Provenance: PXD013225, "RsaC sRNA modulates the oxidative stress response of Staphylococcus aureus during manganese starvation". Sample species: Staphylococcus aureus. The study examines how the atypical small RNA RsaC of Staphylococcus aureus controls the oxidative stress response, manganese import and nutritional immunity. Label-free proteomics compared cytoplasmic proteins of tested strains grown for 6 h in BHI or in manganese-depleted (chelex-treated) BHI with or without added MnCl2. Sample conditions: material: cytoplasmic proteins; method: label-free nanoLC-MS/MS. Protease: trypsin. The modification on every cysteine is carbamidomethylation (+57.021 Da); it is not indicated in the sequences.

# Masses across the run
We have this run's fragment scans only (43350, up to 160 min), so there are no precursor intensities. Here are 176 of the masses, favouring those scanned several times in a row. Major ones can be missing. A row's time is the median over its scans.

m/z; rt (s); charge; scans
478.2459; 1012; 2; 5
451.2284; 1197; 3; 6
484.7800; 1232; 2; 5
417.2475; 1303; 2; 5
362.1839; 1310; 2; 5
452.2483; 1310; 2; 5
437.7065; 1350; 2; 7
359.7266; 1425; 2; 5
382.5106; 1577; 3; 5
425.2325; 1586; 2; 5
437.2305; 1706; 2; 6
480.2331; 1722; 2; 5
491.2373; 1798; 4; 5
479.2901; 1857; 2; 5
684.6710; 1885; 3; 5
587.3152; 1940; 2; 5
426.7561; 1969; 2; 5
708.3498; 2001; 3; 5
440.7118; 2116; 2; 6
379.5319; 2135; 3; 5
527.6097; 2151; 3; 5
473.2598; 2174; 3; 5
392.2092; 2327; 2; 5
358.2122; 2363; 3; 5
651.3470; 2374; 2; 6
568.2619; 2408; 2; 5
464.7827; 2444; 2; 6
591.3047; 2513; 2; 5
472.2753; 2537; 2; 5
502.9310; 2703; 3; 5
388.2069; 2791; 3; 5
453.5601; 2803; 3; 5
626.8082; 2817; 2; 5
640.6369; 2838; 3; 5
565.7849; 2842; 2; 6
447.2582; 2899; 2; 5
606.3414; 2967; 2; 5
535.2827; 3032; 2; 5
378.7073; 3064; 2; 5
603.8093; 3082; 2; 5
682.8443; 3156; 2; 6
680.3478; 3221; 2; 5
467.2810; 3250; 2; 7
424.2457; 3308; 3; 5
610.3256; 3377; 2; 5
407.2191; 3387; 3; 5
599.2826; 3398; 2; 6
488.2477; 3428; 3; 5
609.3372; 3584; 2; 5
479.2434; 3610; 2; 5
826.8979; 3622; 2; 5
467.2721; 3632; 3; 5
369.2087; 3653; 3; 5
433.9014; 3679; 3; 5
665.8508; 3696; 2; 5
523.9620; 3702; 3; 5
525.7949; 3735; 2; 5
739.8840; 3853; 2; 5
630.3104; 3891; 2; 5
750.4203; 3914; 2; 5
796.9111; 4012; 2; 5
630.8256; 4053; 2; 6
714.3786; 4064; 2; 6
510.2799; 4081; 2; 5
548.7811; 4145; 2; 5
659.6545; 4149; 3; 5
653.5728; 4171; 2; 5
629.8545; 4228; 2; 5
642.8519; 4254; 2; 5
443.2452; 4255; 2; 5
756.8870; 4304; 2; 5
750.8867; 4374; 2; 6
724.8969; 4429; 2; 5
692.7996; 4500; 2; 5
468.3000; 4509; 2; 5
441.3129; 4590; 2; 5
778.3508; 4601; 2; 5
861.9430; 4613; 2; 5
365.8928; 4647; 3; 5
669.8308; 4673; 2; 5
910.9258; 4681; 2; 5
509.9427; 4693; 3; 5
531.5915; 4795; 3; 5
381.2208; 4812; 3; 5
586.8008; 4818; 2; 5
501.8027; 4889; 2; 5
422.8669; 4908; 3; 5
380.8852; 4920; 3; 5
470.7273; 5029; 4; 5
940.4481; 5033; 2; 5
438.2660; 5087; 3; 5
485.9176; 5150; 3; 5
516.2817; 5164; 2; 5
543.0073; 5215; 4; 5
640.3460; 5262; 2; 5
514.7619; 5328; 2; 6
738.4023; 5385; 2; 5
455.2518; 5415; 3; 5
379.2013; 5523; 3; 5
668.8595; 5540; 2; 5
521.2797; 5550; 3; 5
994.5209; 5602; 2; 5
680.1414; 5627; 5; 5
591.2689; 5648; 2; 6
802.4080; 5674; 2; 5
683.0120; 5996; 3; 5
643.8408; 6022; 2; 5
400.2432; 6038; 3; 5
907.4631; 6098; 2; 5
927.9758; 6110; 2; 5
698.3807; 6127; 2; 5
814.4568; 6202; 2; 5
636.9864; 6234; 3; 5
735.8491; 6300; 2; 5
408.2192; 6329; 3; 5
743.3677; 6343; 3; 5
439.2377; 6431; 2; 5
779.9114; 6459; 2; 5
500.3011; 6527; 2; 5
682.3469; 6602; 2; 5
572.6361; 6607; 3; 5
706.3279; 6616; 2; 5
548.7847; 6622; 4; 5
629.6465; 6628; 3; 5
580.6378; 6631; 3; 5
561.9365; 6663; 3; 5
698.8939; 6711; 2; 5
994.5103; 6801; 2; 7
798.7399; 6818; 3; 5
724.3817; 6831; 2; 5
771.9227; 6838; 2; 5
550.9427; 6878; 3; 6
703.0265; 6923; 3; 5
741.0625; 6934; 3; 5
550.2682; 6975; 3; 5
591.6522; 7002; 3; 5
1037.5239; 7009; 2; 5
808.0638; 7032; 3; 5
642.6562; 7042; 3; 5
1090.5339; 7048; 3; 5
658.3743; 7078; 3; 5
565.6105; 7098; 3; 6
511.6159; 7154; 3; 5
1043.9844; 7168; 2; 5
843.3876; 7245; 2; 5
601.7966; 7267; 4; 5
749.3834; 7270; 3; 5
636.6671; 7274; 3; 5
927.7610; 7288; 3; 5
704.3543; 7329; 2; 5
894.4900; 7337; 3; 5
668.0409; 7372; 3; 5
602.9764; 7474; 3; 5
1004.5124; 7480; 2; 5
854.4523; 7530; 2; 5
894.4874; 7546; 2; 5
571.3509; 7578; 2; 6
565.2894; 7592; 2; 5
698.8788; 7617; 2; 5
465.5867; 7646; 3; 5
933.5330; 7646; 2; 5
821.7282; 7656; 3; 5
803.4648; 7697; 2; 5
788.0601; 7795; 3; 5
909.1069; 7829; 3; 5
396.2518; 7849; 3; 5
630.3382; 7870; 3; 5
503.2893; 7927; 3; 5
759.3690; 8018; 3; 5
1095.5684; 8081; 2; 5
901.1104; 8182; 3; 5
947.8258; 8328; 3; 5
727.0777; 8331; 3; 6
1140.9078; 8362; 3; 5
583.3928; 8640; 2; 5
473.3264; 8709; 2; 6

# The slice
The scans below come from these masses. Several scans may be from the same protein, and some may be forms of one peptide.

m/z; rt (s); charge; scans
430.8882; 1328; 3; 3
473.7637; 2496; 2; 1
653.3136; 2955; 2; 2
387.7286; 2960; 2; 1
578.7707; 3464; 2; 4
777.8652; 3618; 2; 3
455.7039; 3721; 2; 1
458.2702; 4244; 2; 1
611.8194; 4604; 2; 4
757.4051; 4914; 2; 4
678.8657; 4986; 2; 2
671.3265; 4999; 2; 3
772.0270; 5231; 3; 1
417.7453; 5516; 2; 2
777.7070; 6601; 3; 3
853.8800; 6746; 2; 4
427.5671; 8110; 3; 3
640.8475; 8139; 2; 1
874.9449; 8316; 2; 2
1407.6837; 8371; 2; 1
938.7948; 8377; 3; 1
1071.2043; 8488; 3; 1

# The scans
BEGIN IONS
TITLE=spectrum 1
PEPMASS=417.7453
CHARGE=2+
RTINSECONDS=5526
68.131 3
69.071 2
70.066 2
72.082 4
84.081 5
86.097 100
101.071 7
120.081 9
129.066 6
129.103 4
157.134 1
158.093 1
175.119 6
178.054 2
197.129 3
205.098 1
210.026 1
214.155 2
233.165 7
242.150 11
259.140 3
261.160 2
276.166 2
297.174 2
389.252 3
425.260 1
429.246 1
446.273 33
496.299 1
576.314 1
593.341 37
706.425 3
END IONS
Best hit: GAIFGLTR
Confidence: very strong, 99%
What each peak is: 175.12 is y1, 276.17 is y2, 389.25 is y3, 446.27 is y4, 593.34 is y5, 297.17 is y5 2+, 706.43 is y6, 129.07 is b2, 242.15 is b3, 158.09 is y1-NH3, 259.14 is y2-NH3, 429.25 is y4-NH3, 576.31 is y5-NH3, 101.07 is a2, 214.16 is a3, 205.10 is int(FG), 233.17 is int(IF-CO), 261.16 is int(IF), 86.10 is immonium L/I, 120.08 is immonium F

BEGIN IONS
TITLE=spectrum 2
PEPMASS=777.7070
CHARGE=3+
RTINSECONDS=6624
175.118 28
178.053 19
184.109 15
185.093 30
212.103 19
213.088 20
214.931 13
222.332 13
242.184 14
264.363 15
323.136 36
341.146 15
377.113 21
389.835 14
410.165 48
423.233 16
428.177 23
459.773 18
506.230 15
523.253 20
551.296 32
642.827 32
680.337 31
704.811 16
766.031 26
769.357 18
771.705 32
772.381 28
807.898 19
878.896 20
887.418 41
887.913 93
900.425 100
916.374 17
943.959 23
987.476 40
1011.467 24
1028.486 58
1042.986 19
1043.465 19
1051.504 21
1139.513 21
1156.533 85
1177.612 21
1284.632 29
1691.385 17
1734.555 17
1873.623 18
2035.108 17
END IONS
Best hit: QTQSICSELKQQGYEQTFR
Confidence: very strong, 99%
What each peak is: 175.12 is y1, 423.23 is y3, 551.30 is y4, 680.34 is y5, 900.43 is y7, 1028.49 is y8, 1156.53 is y9, 1284.63 is y10, 642.83 is y10 2+, 887.42 is y14 2+, 943.96 is y15 2+, 987.48 is y16 2+, 1051.50 is y17 2+, 1011.47 is y8-NH3, 506.23 is y8-NH3 2+, 1139.51 is y9-NH3, 878.90 is y14-NH3 2+, 1042.99 is y17-NH3 2+, 212.10 is b2-H2O, 213.09 is b2-NH3, 341.15 is b3-NH3, 428.18 is b4-NH3, 916.37 is b8-H2O, 771.71 is precursor-H2O 3+, 377.11 is int(CSE)

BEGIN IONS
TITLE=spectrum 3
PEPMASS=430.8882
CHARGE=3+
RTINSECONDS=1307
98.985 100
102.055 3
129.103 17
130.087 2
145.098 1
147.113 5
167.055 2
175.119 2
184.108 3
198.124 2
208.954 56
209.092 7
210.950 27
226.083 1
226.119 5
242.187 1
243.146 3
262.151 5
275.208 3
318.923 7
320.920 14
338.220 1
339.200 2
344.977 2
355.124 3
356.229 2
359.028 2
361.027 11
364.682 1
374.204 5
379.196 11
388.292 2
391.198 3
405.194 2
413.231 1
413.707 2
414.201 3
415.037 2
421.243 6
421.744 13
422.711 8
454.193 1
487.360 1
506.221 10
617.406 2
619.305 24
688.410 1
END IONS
Best hit: FKHMGEVIDSK
Confidence: very weak, 35%
Close rivals: NKLQTLSDDEK (very weak, 10%); something unlisted (weak, 55%)
The evidence is split between these peptides.
What each peak is for the first candidate: 147.11 is y1, 374.20 is y7 2+, 413.23 is b3, 129.10 is y1-H2O, 130.09 is y1-NH3, 102.06 is immonium E

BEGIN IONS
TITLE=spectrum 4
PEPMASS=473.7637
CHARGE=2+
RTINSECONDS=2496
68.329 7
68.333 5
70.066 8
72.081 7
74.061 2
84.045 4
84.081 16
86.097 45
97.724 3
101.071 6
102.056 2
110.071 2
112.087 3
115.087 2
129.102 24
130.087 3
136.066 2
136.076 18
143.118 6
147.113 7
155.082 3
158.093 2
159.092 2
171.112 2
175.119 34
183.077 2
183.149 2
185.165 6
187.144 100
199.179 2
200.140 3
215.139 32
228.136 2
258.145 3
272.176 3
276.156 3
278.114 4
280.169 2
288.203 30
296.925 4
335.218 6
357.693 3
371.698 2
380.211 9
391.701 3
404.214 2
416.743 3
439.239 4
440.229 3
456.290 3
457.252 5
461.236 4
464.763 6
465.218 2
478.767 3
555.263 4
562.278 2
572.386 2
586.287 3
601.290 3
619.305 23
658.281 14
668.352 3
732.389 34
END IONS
Best hit: TIIGTGGAEK
Confidence: very strong, 99%
What each peak is: 147.11 is y1, 276.16 is y2, 404.21 is y4, 461.24 is y5, 562.28 is y6, 619.31 is y7, 732.39 is y8, 215.14 is b2, 129.10 is y1-H2O, 130.09 is y1-NH3, 258.15 is y2-H2O, 601.29 is y7-H2O, 357.69 is y8-H2O 2+, 74.06 is a1, 187.14 is a2, 464.76 is precursor-H2O 2+, 143.12 is int(IG-CO), 171.11 is int(IG), 84.05 is immonium E-H2O, 84.08 is immonium K-NH3, 86.10 is immonium L/I, 102.06 is immonium E

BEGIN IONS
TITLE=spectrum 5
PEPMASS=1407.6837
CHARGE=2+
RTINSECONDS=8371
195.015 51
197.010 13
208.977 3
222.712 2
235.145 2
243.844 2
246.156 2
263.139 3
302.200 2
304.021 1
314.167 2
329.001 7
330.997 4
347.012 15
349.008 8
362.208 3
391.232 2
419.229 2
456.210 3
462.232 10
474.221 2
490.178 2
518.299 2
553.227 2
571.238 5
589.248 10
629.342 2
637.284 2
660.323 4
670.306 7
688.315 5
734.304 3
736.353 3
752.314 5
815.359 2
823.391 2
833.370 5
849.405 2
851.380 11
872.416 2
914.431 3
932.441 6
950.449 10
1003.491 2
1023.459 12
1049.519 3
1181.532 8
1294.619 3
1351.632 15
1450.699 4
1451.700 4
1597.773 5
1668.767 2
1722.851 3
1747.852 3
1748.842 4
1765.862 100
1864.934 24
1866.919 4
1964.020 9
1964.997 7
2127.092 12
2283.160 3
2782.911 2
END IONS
Best hit: VDSTEGVYVVPAFVGLGTPYWDSEAR
Confidence: very strong, 99%
What each peak is: 246.16 is y2, 462.23 is y4, 1023.46 is y8, 1181.53 is y10, 1294.62 is y11, 1351.63 is y12, 1450.70 is y13, 1597.77 is y14, 1765.86 is y16, 1864.93 is y17, 1964.02 is y18, 2283.16 is y21, 589.25 is b6, 688.32 is b7, 851.38 is b8, 950.45 is b9, 1049.52 is b10, 1747.85 is y16-H2O, 1748.84 is y16-NH3, 571.24 is b6-H2O, 670.31 is b7-H2O, 833.37 is b8-H2O, 932.44 is b9-H2O, 660.32 is a7, 823.39 is a8, 235.15 is int(VY-CO), 263.14 is int(VY), 362.21 is int(VYV), 419.23 is int(GVYV), 1451.70 is y13 13C

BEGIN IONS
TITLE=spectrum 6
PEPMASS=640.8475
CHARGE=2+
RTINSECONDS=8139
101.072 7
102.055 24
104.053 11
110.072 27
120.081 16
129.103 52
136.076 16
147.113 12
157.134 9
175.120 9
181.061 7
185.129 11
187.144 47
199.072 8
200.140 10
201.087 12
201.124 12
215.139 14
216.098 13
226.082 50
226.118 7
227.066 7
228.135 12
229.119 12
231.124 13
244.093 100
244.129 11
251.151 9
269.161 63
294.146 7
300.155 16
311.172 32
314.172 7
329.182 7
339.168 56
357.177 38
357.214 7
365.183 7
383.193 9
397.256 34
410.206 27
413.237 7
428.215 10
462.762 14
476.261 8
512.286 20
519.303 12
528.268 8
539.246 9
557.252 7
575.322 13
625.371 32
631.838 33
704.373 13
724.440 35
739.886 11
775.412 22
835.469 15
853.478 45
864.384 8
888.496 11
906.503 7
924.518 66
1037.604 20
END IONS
Best hit: ENLAEVLDKHL
Confidence: very strong, 99%
What each peak is: 269.16 is y2, 397.26 is y3, 512.29 is y4, 625.37 is y5, 724.44 is y6, 853.48 is y7, 924.52 is y8, 462.76 is y8 2+, 1037.60 is y9, 519.30 is y9 2+, 244.09 is b2, 357.18 is b3, 428.22 is b4, 557.25 is b5, 251.15 is y2-H2O, 835.47 is y7-H2O, 906.50 is y8-H2O, 226.08 is b2-H2O, 227.07 is b2-NH3, 339.17 is b3-H2O, 410.21 is b4-H2O, 539.25 is b5-H2O, 102.06 is a1, 216.10 is a2, 329.18 is a3, 631.84 is precursor-H2O 2+, 157.13 is int(LA-CO), 185.13 is int(LA), 200.14 is int(NL-CO), 201.09 is int(AE), 201.12 is int(EV-CO), 228.14 is int(NL), 229.12 is int(EV), 244.13 is int(DK), 300.16 is int(AEV), 314.17 is int(LAE), 357.21 is int(LDK), 413.24 is int(LAEV), 110.07 is immonium H

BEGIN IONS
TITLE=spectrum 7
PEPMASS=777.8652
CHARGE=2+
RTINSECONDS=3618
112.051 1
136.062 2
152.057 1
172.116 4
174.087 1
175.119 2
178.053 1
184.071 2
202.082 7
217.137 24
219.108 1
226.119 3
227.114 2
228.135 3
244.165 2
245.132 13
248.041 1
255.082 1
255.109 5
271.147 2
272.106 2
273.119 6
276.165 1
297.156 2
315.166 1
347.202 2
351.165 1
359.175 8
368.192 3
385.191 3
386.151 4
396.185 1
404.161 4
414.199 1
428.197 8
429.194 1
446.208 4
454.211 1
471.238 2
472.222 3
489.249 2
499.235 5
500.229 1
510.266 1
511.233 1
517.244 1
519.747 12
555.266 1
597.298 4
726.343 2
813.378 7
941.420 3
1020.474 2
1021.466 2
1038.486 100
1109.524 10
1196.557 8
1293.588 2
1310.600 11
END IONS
Best hit: MINSAPQSESYATR
Confidence: very strong, 99%
What each peak is: 175.12 is y1, 276.17 is y2, 347.20 is y3, 510.27 is y4, 597.30 is y5, 726.34 is y6, 813.38 is y7, 1038.49 is y9, 519.75 is y9 2+, 1109.52 is y10, 555.27 is y10 2+, 1196.56 is y11, 1310.60 is y12, 245.13 is b2, 359.18 is b3, 446.21 is b4, 517.24 is b5, 1020.47 is y9-H2O, 1021.47 is y9-NH3, 511.23 is y9-NH3 2+, 428.20 is b4-H2O, 499.24 is b5-H2O, 217.14 is a2, 489.25 is a5, 174.09 is int(NS-CO), 184.07 is int(NS-H2O), 202.08 is int(NS), 226.12 is int(PQ), 228.14 is int(IN), 255.11 is int(NSA-H2O), 273.12 is int(NSA), 297.16 is int(APQ), 315.17 is int(INS)

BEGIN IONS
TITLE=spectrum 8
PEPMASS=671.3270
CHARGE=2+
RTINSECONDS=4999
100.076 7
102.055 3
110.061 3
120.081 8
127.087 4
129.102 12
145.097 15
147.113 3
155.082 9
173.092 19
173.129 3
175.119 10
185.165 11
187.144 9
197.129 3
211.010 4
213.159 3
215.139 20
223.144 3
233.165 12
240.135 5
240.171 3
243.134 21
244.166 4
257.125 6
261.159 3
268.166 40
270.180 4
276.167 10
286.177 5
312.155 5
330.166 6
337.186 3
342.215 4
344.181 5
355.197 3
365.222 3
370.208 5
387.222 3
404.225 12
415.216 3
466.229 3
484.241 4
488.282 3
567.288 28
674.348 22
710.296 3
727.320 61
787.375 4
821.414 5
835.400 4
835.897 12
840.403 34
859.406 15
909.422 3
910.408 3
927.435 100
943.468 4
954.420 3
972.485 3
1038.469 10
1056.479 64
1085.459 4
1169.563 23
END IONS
Best hit: ATLESLCYQTR
Confidence: very strong, 99%
What each peak is: 175.12 is y1, 276.17 is y2, 404.23 is y3, 567.29 is y4, 727.32 is y5, 840.40 is y6, 927.44 is y7, 1056.48 is y8, 1169.56 is y9, 173.09 is b2, 286.18 is b3, 415.22 is b4, 710.30 is y5-NH3, 909.42 is y7-H2O, 910.41 is y7-NH3, 1038.47 is y8-H2O, 155.08 is b2-H2O, 268.17 is b3-H2O, 484.24 is b5-H2O, 145.10 is a2, 387.22 is a4, 187.14 is int(TL-CO), 197.13 is int(TL-H2O), 215.14 is int(TL), 243.13 is int(LE), 312.16 is int(LES-H2O), 330.17 is int(LES), 344.18 is int(TLE), 102.06 is immonium E

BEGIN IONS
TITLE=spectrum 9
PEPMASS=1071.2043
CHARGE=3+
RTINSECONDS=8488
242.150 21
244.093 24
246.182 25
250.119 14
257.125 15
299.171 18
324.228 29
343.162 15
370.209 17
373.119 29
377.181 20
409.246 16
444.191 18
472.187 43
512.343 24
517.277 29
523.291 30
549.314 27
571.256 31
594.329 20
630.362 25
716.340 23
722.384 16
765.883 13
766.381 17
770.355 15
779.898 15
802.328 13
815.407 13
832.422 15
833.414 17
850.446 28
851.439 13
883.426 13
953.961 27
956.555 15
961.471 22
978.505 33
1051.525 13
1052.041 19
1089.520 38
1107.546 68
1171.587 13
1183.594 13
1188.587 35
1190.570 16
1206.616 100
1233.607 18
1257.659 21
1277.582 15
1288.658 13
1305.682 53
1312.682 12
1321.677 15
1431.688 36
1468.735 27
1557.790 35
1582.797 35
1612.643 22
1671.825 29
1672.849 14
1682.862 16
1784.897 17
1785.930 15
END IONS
Best hit: IQGAFLSDQEVQDVVNYVVEQQQANYVK
Confidence: very strong, 99%
What each peak is: 246.18 is y2, 409.25 is y3, 523.29 is y4, 594.33 is y5, 722.38 is y6, 850.45 is y7, 978.51 is y8, 1107.55 is y9, 1206.62 is y10, 1305.68 is y11, 1468.74 is y12, 1582.80 is y13, 242.15 is b2, 299.17 is b3, 370.21 is b4, 517.28 is b5, 630.36 is b6, 832.42 is b8, 1089.52 is b10, 1188.59 is b11, 1431.69 is b13, 833.41 is y7-NH3, 961.47 is y8-NH3, 1288.66 is y11-NH3, 815.41 is b8-NH3, 244.09 is int(DQ), 257.13 is int(QQ), 343.16 is int(VQD), 377.18 is int(VNY)

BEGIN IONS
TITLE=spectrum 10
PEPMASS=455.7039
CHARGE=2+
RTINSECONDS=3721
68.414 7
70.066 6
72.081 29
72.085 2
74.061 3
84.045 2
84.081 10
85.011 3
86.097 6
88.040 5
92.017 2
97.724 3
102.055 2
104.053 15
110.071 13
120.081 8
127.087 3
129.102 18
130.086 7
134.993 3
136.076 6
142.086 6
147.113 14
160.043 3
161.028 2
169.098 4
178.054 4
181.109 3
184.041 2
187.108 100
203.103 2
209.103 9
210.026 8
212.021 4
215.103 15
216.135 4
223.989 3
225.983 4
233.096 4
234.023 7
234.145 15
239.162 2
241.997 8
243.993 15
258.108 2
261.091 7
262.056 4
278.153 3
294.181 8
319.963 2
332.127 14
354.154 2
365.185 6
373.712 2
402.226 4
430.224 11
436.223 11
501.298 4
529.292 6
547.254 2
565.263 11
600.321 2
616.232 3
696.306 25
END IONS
Best hit: DVMEAMSK
Confidence: very strong, 99%
What each peak is: 147.11 is y1, 234.15 is y2, 365.19 is y3, 436.22 is y4, 565.26 is y5, 696.31 is y6, 215.10 is b2, 129.10 is y1-H2O, 130.09 is y1-NH3, 216.14 is y2-H2O, 547.25 is y5-H2O, 88.04 is a1, 187.11 is a2, 233.10 is int(ME-CO), 261.09 is int(ME), 332.13 is int(MEA), 72.08 is immonium V, 84.05 is immonium E-H2O, 84.08 is immonium K-NH3, 102.06 is immonium E, 104.05 is immonium M

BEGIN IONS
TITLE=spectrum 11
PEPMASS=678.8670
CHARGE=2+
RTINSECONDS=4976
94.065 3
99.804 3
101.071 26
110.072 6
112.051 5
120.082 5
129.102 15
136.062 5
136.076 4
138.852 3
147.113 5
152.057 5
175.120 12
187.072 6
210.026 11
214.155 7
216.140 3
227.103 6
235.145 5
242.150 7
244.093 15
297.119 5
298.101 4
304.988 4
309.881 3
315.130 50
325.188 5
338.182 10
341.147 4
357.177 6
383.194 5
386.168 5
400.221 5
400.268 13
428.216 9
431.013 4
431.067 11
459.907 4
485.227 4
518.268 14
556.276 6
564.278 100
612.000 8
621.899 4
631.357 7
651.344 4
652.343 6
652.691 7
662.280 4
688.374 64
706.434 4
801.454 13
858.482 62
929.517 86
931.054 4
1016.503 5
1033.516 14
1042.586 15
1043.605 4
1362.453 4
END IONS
Best hit: ADQIAGIGITNQR
Confidence: very strong, 99%
What each peak is: 175.12 is y1, 518.27 is y4, 631.36 is y5, 688.37 is y6, 801.45 is y7, 858.48 is y8, 929.52 is y9, 1042.59 is y10, 187.07 is b2, 315.13 is b3, 428.22 is b4, 556.28 is b6, 297.12 is b3-H2O, 298.10 is b3-NH3, 651.34 is b7-H2O, 400.22 is a4, 214.16 is int(QI-CO), 242.15 is int(QI), 244.09 is int(DQ), 357.18 is int(DQI), 101.07 is immonium Q

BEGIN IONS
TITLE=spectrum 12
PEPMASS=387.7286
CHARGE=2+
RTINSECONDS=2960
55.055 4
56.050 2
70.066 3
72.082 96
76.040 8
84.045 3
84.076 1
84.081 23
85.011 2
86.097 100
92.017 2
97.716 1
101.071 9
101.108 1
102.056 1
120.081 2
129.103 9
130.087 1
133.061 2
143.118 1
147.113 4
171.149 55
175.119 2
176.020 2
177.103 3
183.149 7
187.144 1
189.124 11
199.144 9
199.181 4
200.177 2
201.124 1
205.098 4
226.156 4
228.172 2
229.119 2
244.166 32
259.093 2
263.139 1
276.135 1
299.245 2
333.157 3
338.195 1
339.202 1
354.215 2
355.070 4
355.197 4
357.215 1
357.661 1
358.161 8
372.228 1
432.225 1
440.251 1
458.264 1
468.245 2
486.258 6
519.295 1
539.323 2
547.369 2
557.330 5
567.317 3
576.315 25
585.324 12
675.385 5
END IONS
Best hit: VVGFQPK
Confidence: very strong, 99%
What each peak is: 147.11 is y1, 244.17 is y2, 372.23 is y3, 519.30 is y4, 576.32 is y5, 675.39 is y6, 338.20 is y6 2+, 199.14 is b2, 129.10 is y1-H2O, 130.09 is y1-NH3, 226.16 is y2-H2O, 354.22 is y3-H2O, 355.20 is y3-NH3, 171.15 is a2, 228.17 is a3, 177.10 is int(GF-CO), 205.10 is int(GF), 276.14 is int(FQ), 333.16 is int(GFQ), 432.23 is int(VGFQ), 70.07 is immonium P, 72.08 is immonium V, 84.05 is immonium Q-NH3, 84.08 is immonium K-NH3, 101.07 is immonium Q, 101.11 is immonium K, 120.08 is immonium F

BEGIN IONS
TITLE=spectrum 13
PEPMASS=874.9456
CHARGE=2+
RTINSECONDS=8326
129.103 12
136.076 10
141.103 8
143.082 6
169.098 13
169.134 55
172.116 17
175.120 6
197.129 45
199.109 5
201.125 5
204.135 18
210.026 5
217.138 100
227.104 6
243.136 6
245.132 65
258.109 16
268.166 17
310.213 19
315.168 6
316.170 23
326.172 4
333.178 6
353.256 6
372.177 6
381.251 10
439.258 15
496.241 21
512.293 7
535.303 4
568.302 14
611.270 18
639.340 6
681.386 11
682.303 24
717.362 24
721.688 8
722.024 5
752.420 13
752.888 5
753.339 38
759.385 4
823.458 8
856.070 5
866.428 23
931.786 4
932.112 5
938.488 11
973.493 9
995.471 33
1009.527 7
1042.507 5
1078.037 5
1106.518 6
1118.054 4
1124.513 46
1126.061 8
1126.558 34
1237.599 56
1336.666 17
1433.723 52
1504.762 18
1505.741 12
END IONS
Best hit: MIAPVLEELAADYEGK
Confidence: very strong, 99%
What each peak is: 204.14 is y2, 333.18 is y3, 496.24 is y4, 611.27 is y5, 682.30 is y6, 753.34 is y7, 866.43 is y8, 995.47 is y9, 1124.51 is y10, 1237.60 is y11, 1336.67 is y12, 1433.72 is y13, 717.36 is y13 2+, 1504.76 is y14, 752.89 is y14 2+, 245.13 is b2, 316.17 is b3, 512.29 is b5, 129.10 is y1-H2O, 315.17 is y3-H2O, 217.14 is a2, 141.10 is int(AP-CO), 143.08 is int(AA), 169.10 is int(AP), 169.13 is int(PV-CO), 197.13 is int(PV), 243.14 is int(LE), 258.11 is int(AAD), 268.17 is int(APV), 310.21 is int(PVL), 372.18 is int(LEE), 381.25 is int(IAPV), 439.26 is int(PVLE), 568.30 is int(PVLEE), 681.39 is int(PVLEEL), 136.08 is immonium Y

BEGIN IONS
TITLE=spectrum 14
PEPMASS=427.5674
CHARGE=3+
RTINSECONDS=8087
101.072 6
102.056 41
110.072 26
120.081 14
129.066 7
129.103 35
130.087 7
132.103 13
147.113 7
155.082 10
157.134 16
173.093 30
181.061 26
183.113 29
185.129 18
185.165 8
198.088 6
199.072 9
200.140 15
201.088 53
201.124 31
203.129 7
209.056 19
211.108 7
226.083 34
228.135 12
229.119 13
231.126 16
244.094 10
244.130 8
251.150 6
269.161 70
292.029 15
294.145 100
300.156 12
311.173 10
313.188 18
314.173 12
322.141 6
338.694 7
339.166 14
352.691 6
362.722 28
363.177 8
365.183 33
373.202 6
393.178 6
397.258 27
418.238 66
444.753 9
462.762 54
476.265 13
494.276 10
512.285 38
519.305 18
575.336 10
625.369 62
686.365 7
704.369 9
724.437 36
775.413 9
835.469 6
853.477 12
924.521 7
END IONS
The same neutral mass as scan 6, at another charge. Shared peaks include scan 6's y3, y4, y5, y6, y7, y8, y8 2+ and y9 2+.
Best hit: ENLAEVLDKHL
Confidence: very strong, 99%
What each peak is: 132.10 is y1, 269.16 is y2, 397.26 is y3, 512.29 is y4, 625.37 is y5, 313.19 is y5 2+, 724.44 is y6, 362.72 is y6 2+, 853.48 is y7, 924.52 is y8, 462.76 is y8 2+, 519.31 is y9 2+, 244.09 is b2, 251.15 is y2-H2O, 494.28 is y4-H2O, 835.47 is y7-H2O, 418.24 is y7-H2O 2+, 226.08 is b2-H2O, 339.17 is b3-H2O, 102.06 is a1, 157.13 is int(LA-CO), 173.09 is int(AE-CO), 185.13 is int(LA), 200.14 is int(NL-CO), 201.09 is int(AE), 201.12 is int(EV-CO), 211.11 is int(EV-H2O), 228.14 is int(NL), 229.12 is int(EV), 244.13 is int(DK), 300.16 is int(AEV), 314.17 is int(LAE), 110.07 is immonium H

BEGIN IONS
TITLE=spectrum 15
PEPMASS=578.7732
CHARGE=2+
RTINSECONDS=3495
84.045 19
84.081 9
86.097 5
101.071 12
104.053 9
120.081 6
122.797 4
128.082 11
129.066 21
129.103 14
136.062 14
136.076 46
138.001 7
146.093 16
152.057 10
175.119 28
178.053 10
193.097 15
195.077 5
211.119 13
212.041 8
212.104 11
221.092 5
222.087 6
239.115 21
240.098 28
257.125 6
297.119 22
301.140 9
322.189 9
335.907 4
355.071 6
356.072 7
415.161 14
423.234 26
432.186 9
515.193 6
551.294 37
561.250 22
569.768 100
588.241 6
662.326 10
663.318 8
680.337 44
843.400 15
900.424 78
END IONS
Relative to scan 2, this peptide measures about 1174.57 Da lighter. Shared peaks include that scan's y1, y3, y4, y5 and y7.
Best hit: QQGYEQTFR
Confidence: very strong, 99%
What each peak is: 175.12 is y1, 322.19 is y2, 423.23 is y3, 551.29 is y4, 680.34 is y5, 843.40 is y6, 900.42 is y7, 257.13 is b2, 662.33 is y5-H2O, 239.12 is b2-H2O, 240.10 is b2-NH3, 297.12 is b3-NH3, 588.24 is b5-H2O, 101.07 is a1, 569.77 is precursor-H2O 2+, 193.10 is int(GY-CO), 221.09 is int(GY), 84.05 is immonium E-H2O, 120.08 is immonium F, 136.08 is immonium Y

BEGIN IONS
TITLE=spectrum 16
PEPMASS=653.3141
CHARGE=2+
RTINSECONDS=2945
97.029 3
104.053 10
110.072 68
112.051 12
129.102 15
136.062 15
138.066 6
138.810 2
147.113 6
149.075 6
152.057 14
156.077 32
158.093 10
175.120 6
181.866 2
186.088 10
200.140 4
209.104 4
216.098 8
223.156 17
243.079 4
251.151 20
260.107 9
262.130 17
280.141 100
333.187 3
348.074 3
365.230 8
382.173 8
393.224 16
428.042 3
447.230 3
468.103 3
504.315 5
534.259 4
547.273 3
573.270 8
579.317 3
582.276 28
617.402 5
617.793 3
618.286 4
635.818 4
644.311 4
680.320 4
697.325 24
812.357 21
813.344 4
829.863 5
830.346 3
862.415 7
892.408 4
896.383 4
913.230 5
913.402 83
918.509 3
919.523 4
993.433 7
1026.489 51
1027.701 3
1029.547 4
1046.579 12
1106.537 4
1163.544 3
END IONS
Best hit: AAHITDYSNASR
Confidence: very strong, 99%
What each peak is: 175.12 is y1, 333.19 is y3, 447.23 is y4, 534.26 is y5, 697.33 is y6, 812.36 is y7, 913.40 is y8, 1026.49 is y9, 1163.54 is y10, 582.28 is y10 2+, 617.79 is y11 2+, 280.14 is b3, 393.22 is b4, 158.09 is y1-NH3, 896.38 is y8-NH3, 573.27 is y10-H2O 2+, 262.13 is b3-H2O, 365.23 is a4, 644.31 is precursor-H2O 2+, 186.09 is int(NA), 209.10 is int(AH), 223.16 is int(HI-CO), 251.15 is int(HI), 110.07 is immonium H

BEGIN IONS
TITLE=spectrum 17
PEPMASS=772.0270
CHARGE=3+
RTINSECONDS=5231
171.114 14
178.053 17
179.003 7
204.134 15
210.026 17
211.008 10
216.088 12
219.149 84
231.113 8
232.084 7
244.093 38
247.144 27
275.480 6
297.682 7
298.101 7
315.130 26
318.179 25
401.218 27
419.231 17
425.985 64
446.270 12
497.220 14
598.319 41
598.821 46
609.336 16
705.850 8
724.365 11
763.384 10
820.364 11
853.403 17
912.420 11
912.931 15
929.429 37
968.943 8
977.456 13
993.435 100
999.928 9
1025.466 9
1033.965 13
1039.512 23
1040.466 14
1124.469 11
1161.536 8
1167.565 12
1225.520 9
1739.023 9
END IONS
Best hit: no peptide assigned
A peptide near this m/z would explain some peaks: FVNEALDNNEQSVEDYKNGK (3+), giving 204.13 is y2, 247.14 is b2, 318.18 is y3, 446.27 is y4, 609.34 is y5, 724.37 is y6, 853.40 is y7, 1039.51 is y9, 1167.57 is y10

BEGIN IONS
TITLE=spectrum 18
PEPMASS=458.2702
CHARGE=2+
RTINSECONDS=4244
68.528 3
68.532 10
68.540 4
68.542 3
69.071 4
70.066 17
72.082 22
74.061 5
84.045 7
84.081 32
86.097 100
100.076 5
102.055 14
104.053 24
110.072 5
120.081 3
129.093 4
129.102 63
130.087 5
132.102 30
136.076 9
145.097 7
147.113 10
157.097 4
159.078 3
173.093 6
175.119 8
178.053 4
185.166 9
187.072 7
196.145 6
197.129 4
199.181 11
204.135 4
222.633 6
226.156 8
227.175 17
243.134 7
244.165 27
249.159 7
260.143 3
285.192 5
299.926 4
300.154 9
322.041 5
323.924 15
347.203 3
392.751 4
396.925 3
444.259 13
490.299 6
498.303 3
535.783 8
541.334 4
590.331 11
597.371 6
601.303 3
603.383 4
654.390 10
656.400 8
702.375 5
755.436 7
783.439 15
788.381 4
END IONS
Best hit: MKDALIPK
Confidence: weak, 55%
Close rivals: IVREVGEI selected as M+1 (very weak, 5%); something unlisted (weak, 40%)
The evidence is split between these peptides.
What each peak is for the first candidate: 147.11 is y1, 244.17 is y2, 656.40 is y6, 392.75 is y7 2+, 260.14 is b2, 129.10 is y1-H2O, 130.09 is y1-NH3, 226.16 is y2-H2O, 300.15 is int(DAL), 70.07 is immonium P, 84.08 is immonium K-NH3, 86.10 is immonium L/I, 104.05 is immonium M

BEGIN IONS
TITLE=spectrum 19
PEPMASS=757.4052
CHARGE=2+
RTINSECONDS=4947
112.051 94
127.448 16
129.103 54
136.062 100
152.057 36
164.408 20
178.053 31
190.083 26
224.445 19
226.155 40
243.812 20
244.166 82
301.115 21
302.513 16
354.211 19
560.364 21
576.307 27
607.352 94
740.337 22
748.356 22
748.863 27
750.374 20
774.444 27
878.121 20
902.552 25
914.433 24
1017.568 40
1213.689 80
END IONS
Best hit: DGQPVDKVVGFQPK
Confidence: strong, 90%
What each peak is: 244.17 is y2, 576.31 is y5, 774.44 is y7, 902.55 is y8, 1017.57 is y9, 1213.69 is y11, 607.35 is y11 2+, 301.12 is b3, 129.10 is y1-H2O, 226.16 is y2-H2O, 354.21 is y3-H2O

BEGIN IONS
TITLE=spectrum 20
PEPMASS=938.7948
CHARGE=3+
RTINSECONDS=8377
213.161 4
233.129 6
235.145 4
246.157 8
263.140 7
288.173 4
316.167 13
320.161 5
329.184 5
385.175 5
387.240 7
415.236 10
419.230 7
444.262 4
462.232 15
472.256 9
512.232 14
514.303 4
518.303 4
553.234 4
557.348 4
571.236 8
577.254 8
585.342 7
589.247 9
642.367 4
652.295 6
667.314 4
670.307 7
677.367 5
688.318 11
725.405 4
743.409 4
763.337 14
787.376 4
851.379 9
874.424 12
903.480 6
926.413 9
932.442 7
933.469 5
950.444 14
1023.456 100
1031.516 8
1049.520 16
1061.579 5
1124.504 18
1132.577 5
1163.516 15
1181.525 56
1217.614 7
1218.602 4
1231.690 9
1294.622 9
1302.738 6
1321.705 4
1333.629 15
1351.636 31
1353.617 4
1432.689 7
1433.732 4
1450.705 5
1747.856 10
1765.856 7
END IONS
The same neutral mass as scan 5, in a different charge state and at about the same time. Recurring here: that scan's y2, y4, y8, y10, y11, y12, y13 and y16.
Best hit: VDSTEGVYVVPAFVGLGTPYWDSEAR
Confidence: very strong, 99%
What each peak is: 246.16 is y2, 462.23 is y4, 577.25 is y5, 763.34 is y6, 926.41 is y7, 1023.46 is y8, 512.23 is y8 2+, 1124.50 is y9, 1181.53 is y10, 1294.62 is y11, 1351.64 is y12, 1450.71 is y13, 1765.86 is y16, 589.25 is b6, 688.32 is b7, 851.38 is b8, 950.44 is b9, 1049.52 is b10, 1217.61 is b12, 1163.52 is y10-H2O, 1333.63 is y12-H2O, 667.31 is y12-H2O 2+, 1432.69 is y13-H2O, 1747.86 is y16-H2O, 874.42 is y16-H2O 2+, 385.18 is b4-H2O, 571.24 is b6-H2O, 670.31 is b7-H2O, 932.44 is b9-H2O, 1031.52 is b10-H2O, 235.15 is int(VY-CO), 263.14 is int(VY), 316.17 is int(PAF), 320.16 is int(GVY), 329.18 is int(GLGT), 415.24 is int(VPAF), 419.23 is int(GVYV), 472.26 is int(PAFVG), 585.34 is int(PAFVGL)

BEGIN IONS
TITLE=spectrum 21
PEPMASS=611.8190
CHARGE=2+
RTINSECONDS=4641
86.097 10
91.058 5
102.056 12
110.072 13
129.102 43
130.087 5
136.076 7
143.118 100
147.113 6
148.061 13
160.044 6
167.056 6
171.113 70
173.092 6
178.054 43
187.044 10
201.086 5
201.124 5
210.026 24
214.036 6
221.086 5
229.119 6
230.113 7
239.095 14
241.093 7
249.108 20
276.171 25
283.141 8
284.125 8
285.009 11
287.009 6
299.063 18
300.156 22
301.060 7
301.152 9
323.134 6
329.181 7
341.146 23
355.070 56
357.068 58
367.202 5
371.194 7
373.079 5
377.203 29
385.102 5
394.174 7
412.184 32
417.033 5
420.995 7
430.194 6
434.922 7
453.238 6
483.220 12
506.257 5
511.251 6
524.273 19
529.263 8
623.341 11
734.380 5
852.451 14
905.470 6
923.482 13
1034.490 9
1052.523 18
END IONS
Best hit: AVEATQVFKTE
Confidence: very strong, 99%
What each peak is: 148.06 is y1, 249.11 is y2, 377.20 is y3, 524.27 is y4, 623.34 is y5, 852.45 is y7, 923.48 is y8, 1052.52 is y9, 171.11 is b2, 300.16 is b3, 371.19 is b4, 506.26 is y4-H2O, 734.38 is y6-NH3, 367.20 is y6-H2O 2+, 905.47 is y8-H2O, 453.24 is y8-H2O 2+, 143.12 is a2, 283.14 is int(ATQ-H2O), 301.15 is int(ATQ), 329.18 is int(TQV), 430.19 is int(EATQ), 102.06 is immonium E

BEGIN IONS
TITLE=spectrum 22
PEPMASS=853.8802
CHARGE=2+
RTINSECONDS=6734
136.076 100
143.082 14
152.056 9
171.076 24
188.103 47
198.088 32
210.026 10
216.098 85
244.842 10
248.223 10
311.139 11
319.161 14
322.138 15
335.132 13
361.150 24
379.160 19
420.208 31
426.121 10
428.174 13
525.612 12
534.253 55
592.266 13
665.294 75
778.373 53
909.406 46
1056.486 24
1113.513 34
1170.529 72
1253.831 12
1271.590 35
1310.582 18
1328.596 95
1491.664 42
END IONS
Best hit: NTYGTGGFMLMNTGDK
Confidence: very strong, 99%
What each peak is: 319.16 is y3, 420.21 is y4, 534.25 is y5, 665.29 is y6, 778.37 is y7, 909.41 is y8, 1056.49 is y9, 1113.51 is y10, 1170.53 is y11, 1271.59 is y12, 1328.60 is y13, 1491.66 is y14, 216.10 is b2, 379.16 is b3, 1310.58 is y13-H2O, 198.09 is b2-H2O, 361.15 is b3-H2O, 188.10 is a2, 322.14 is int(TYG), 136.08 is immonium Y

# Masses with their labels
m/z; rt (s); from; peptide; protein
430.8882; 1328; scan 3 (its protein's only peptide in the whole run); FKHMGEVIDSK (only a guess); set4, if the peptide is right (rests on one peptide)
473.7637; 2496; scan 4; TIIGTGGAEK; ftsK
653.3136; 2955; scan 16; AAHITDYSNASR; glpK
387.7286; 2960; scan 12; VVGFQPK; trxA
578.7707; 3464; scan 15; QQGYEQTFR; glpK
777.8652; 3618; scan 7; MINSAPQSESYATR; glpK
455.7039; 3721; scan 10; DVMEAMSK; glpK
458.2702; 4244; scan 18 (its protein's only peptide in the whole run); MKDALIPK (uncertain); tagH, if the peptide is right (rests on one peptide)
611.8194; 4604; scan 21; AVEATQVFKTE; glpK
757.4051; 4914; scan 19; DGQPVDKVVGFQPK; trxA
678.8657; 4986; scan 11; ADQIAGIGITNQR; glpK
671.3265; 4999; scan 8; ATLESLCYQTR; glpK
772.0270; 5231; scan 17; no label; -
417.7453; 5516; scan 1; GAIFGLTR; glpK
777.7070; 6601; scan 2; QTQSICSELKQQGYEQTFR; glpK
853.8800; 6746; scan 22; NTYGTGGFMLMNTGDK; glpK
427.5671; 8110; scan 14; ENLAEVLDKHL; trxA
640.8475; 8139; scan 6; ENLAEVLDKHL; trxA
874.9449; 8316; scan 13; MIAPVLEELAADYEGK; trxA
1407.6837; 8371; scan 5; VDSTEGVYVVPAFVGLGTPYWDSEAR; glpK
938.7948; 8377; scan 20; VDSTEGVYVVPAFVGLGTPYWDSEAR; glpK
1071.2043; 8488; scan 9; IQGAFLSDQEVQDVVNYVVEQQQANYVK; ftsK

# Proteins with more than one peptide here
- Scans 1, 2, 5, 7, 8, 10, 11, 15, 16, 20, 21 and 22: 11 peptides of Glycerol kinase (glpK, P63741). These scans cover residues 70-82, 106-124, 176-187, 262-277, 321-368, 378-396 and 488-498 of its 498 residues.
- Scans 4 and 9: 2 peptides of DNA translocase FtsK (ftsK, P64164). These scans cover residues 650-659 and 679-706 of its 788 residues.
- Scans 6, 12, 13, 14 and 19: 4 peptides of Thioredoxin (trxA, P0A0K6). These scans cover residues 34-49 and 80-104 of its 104 residues.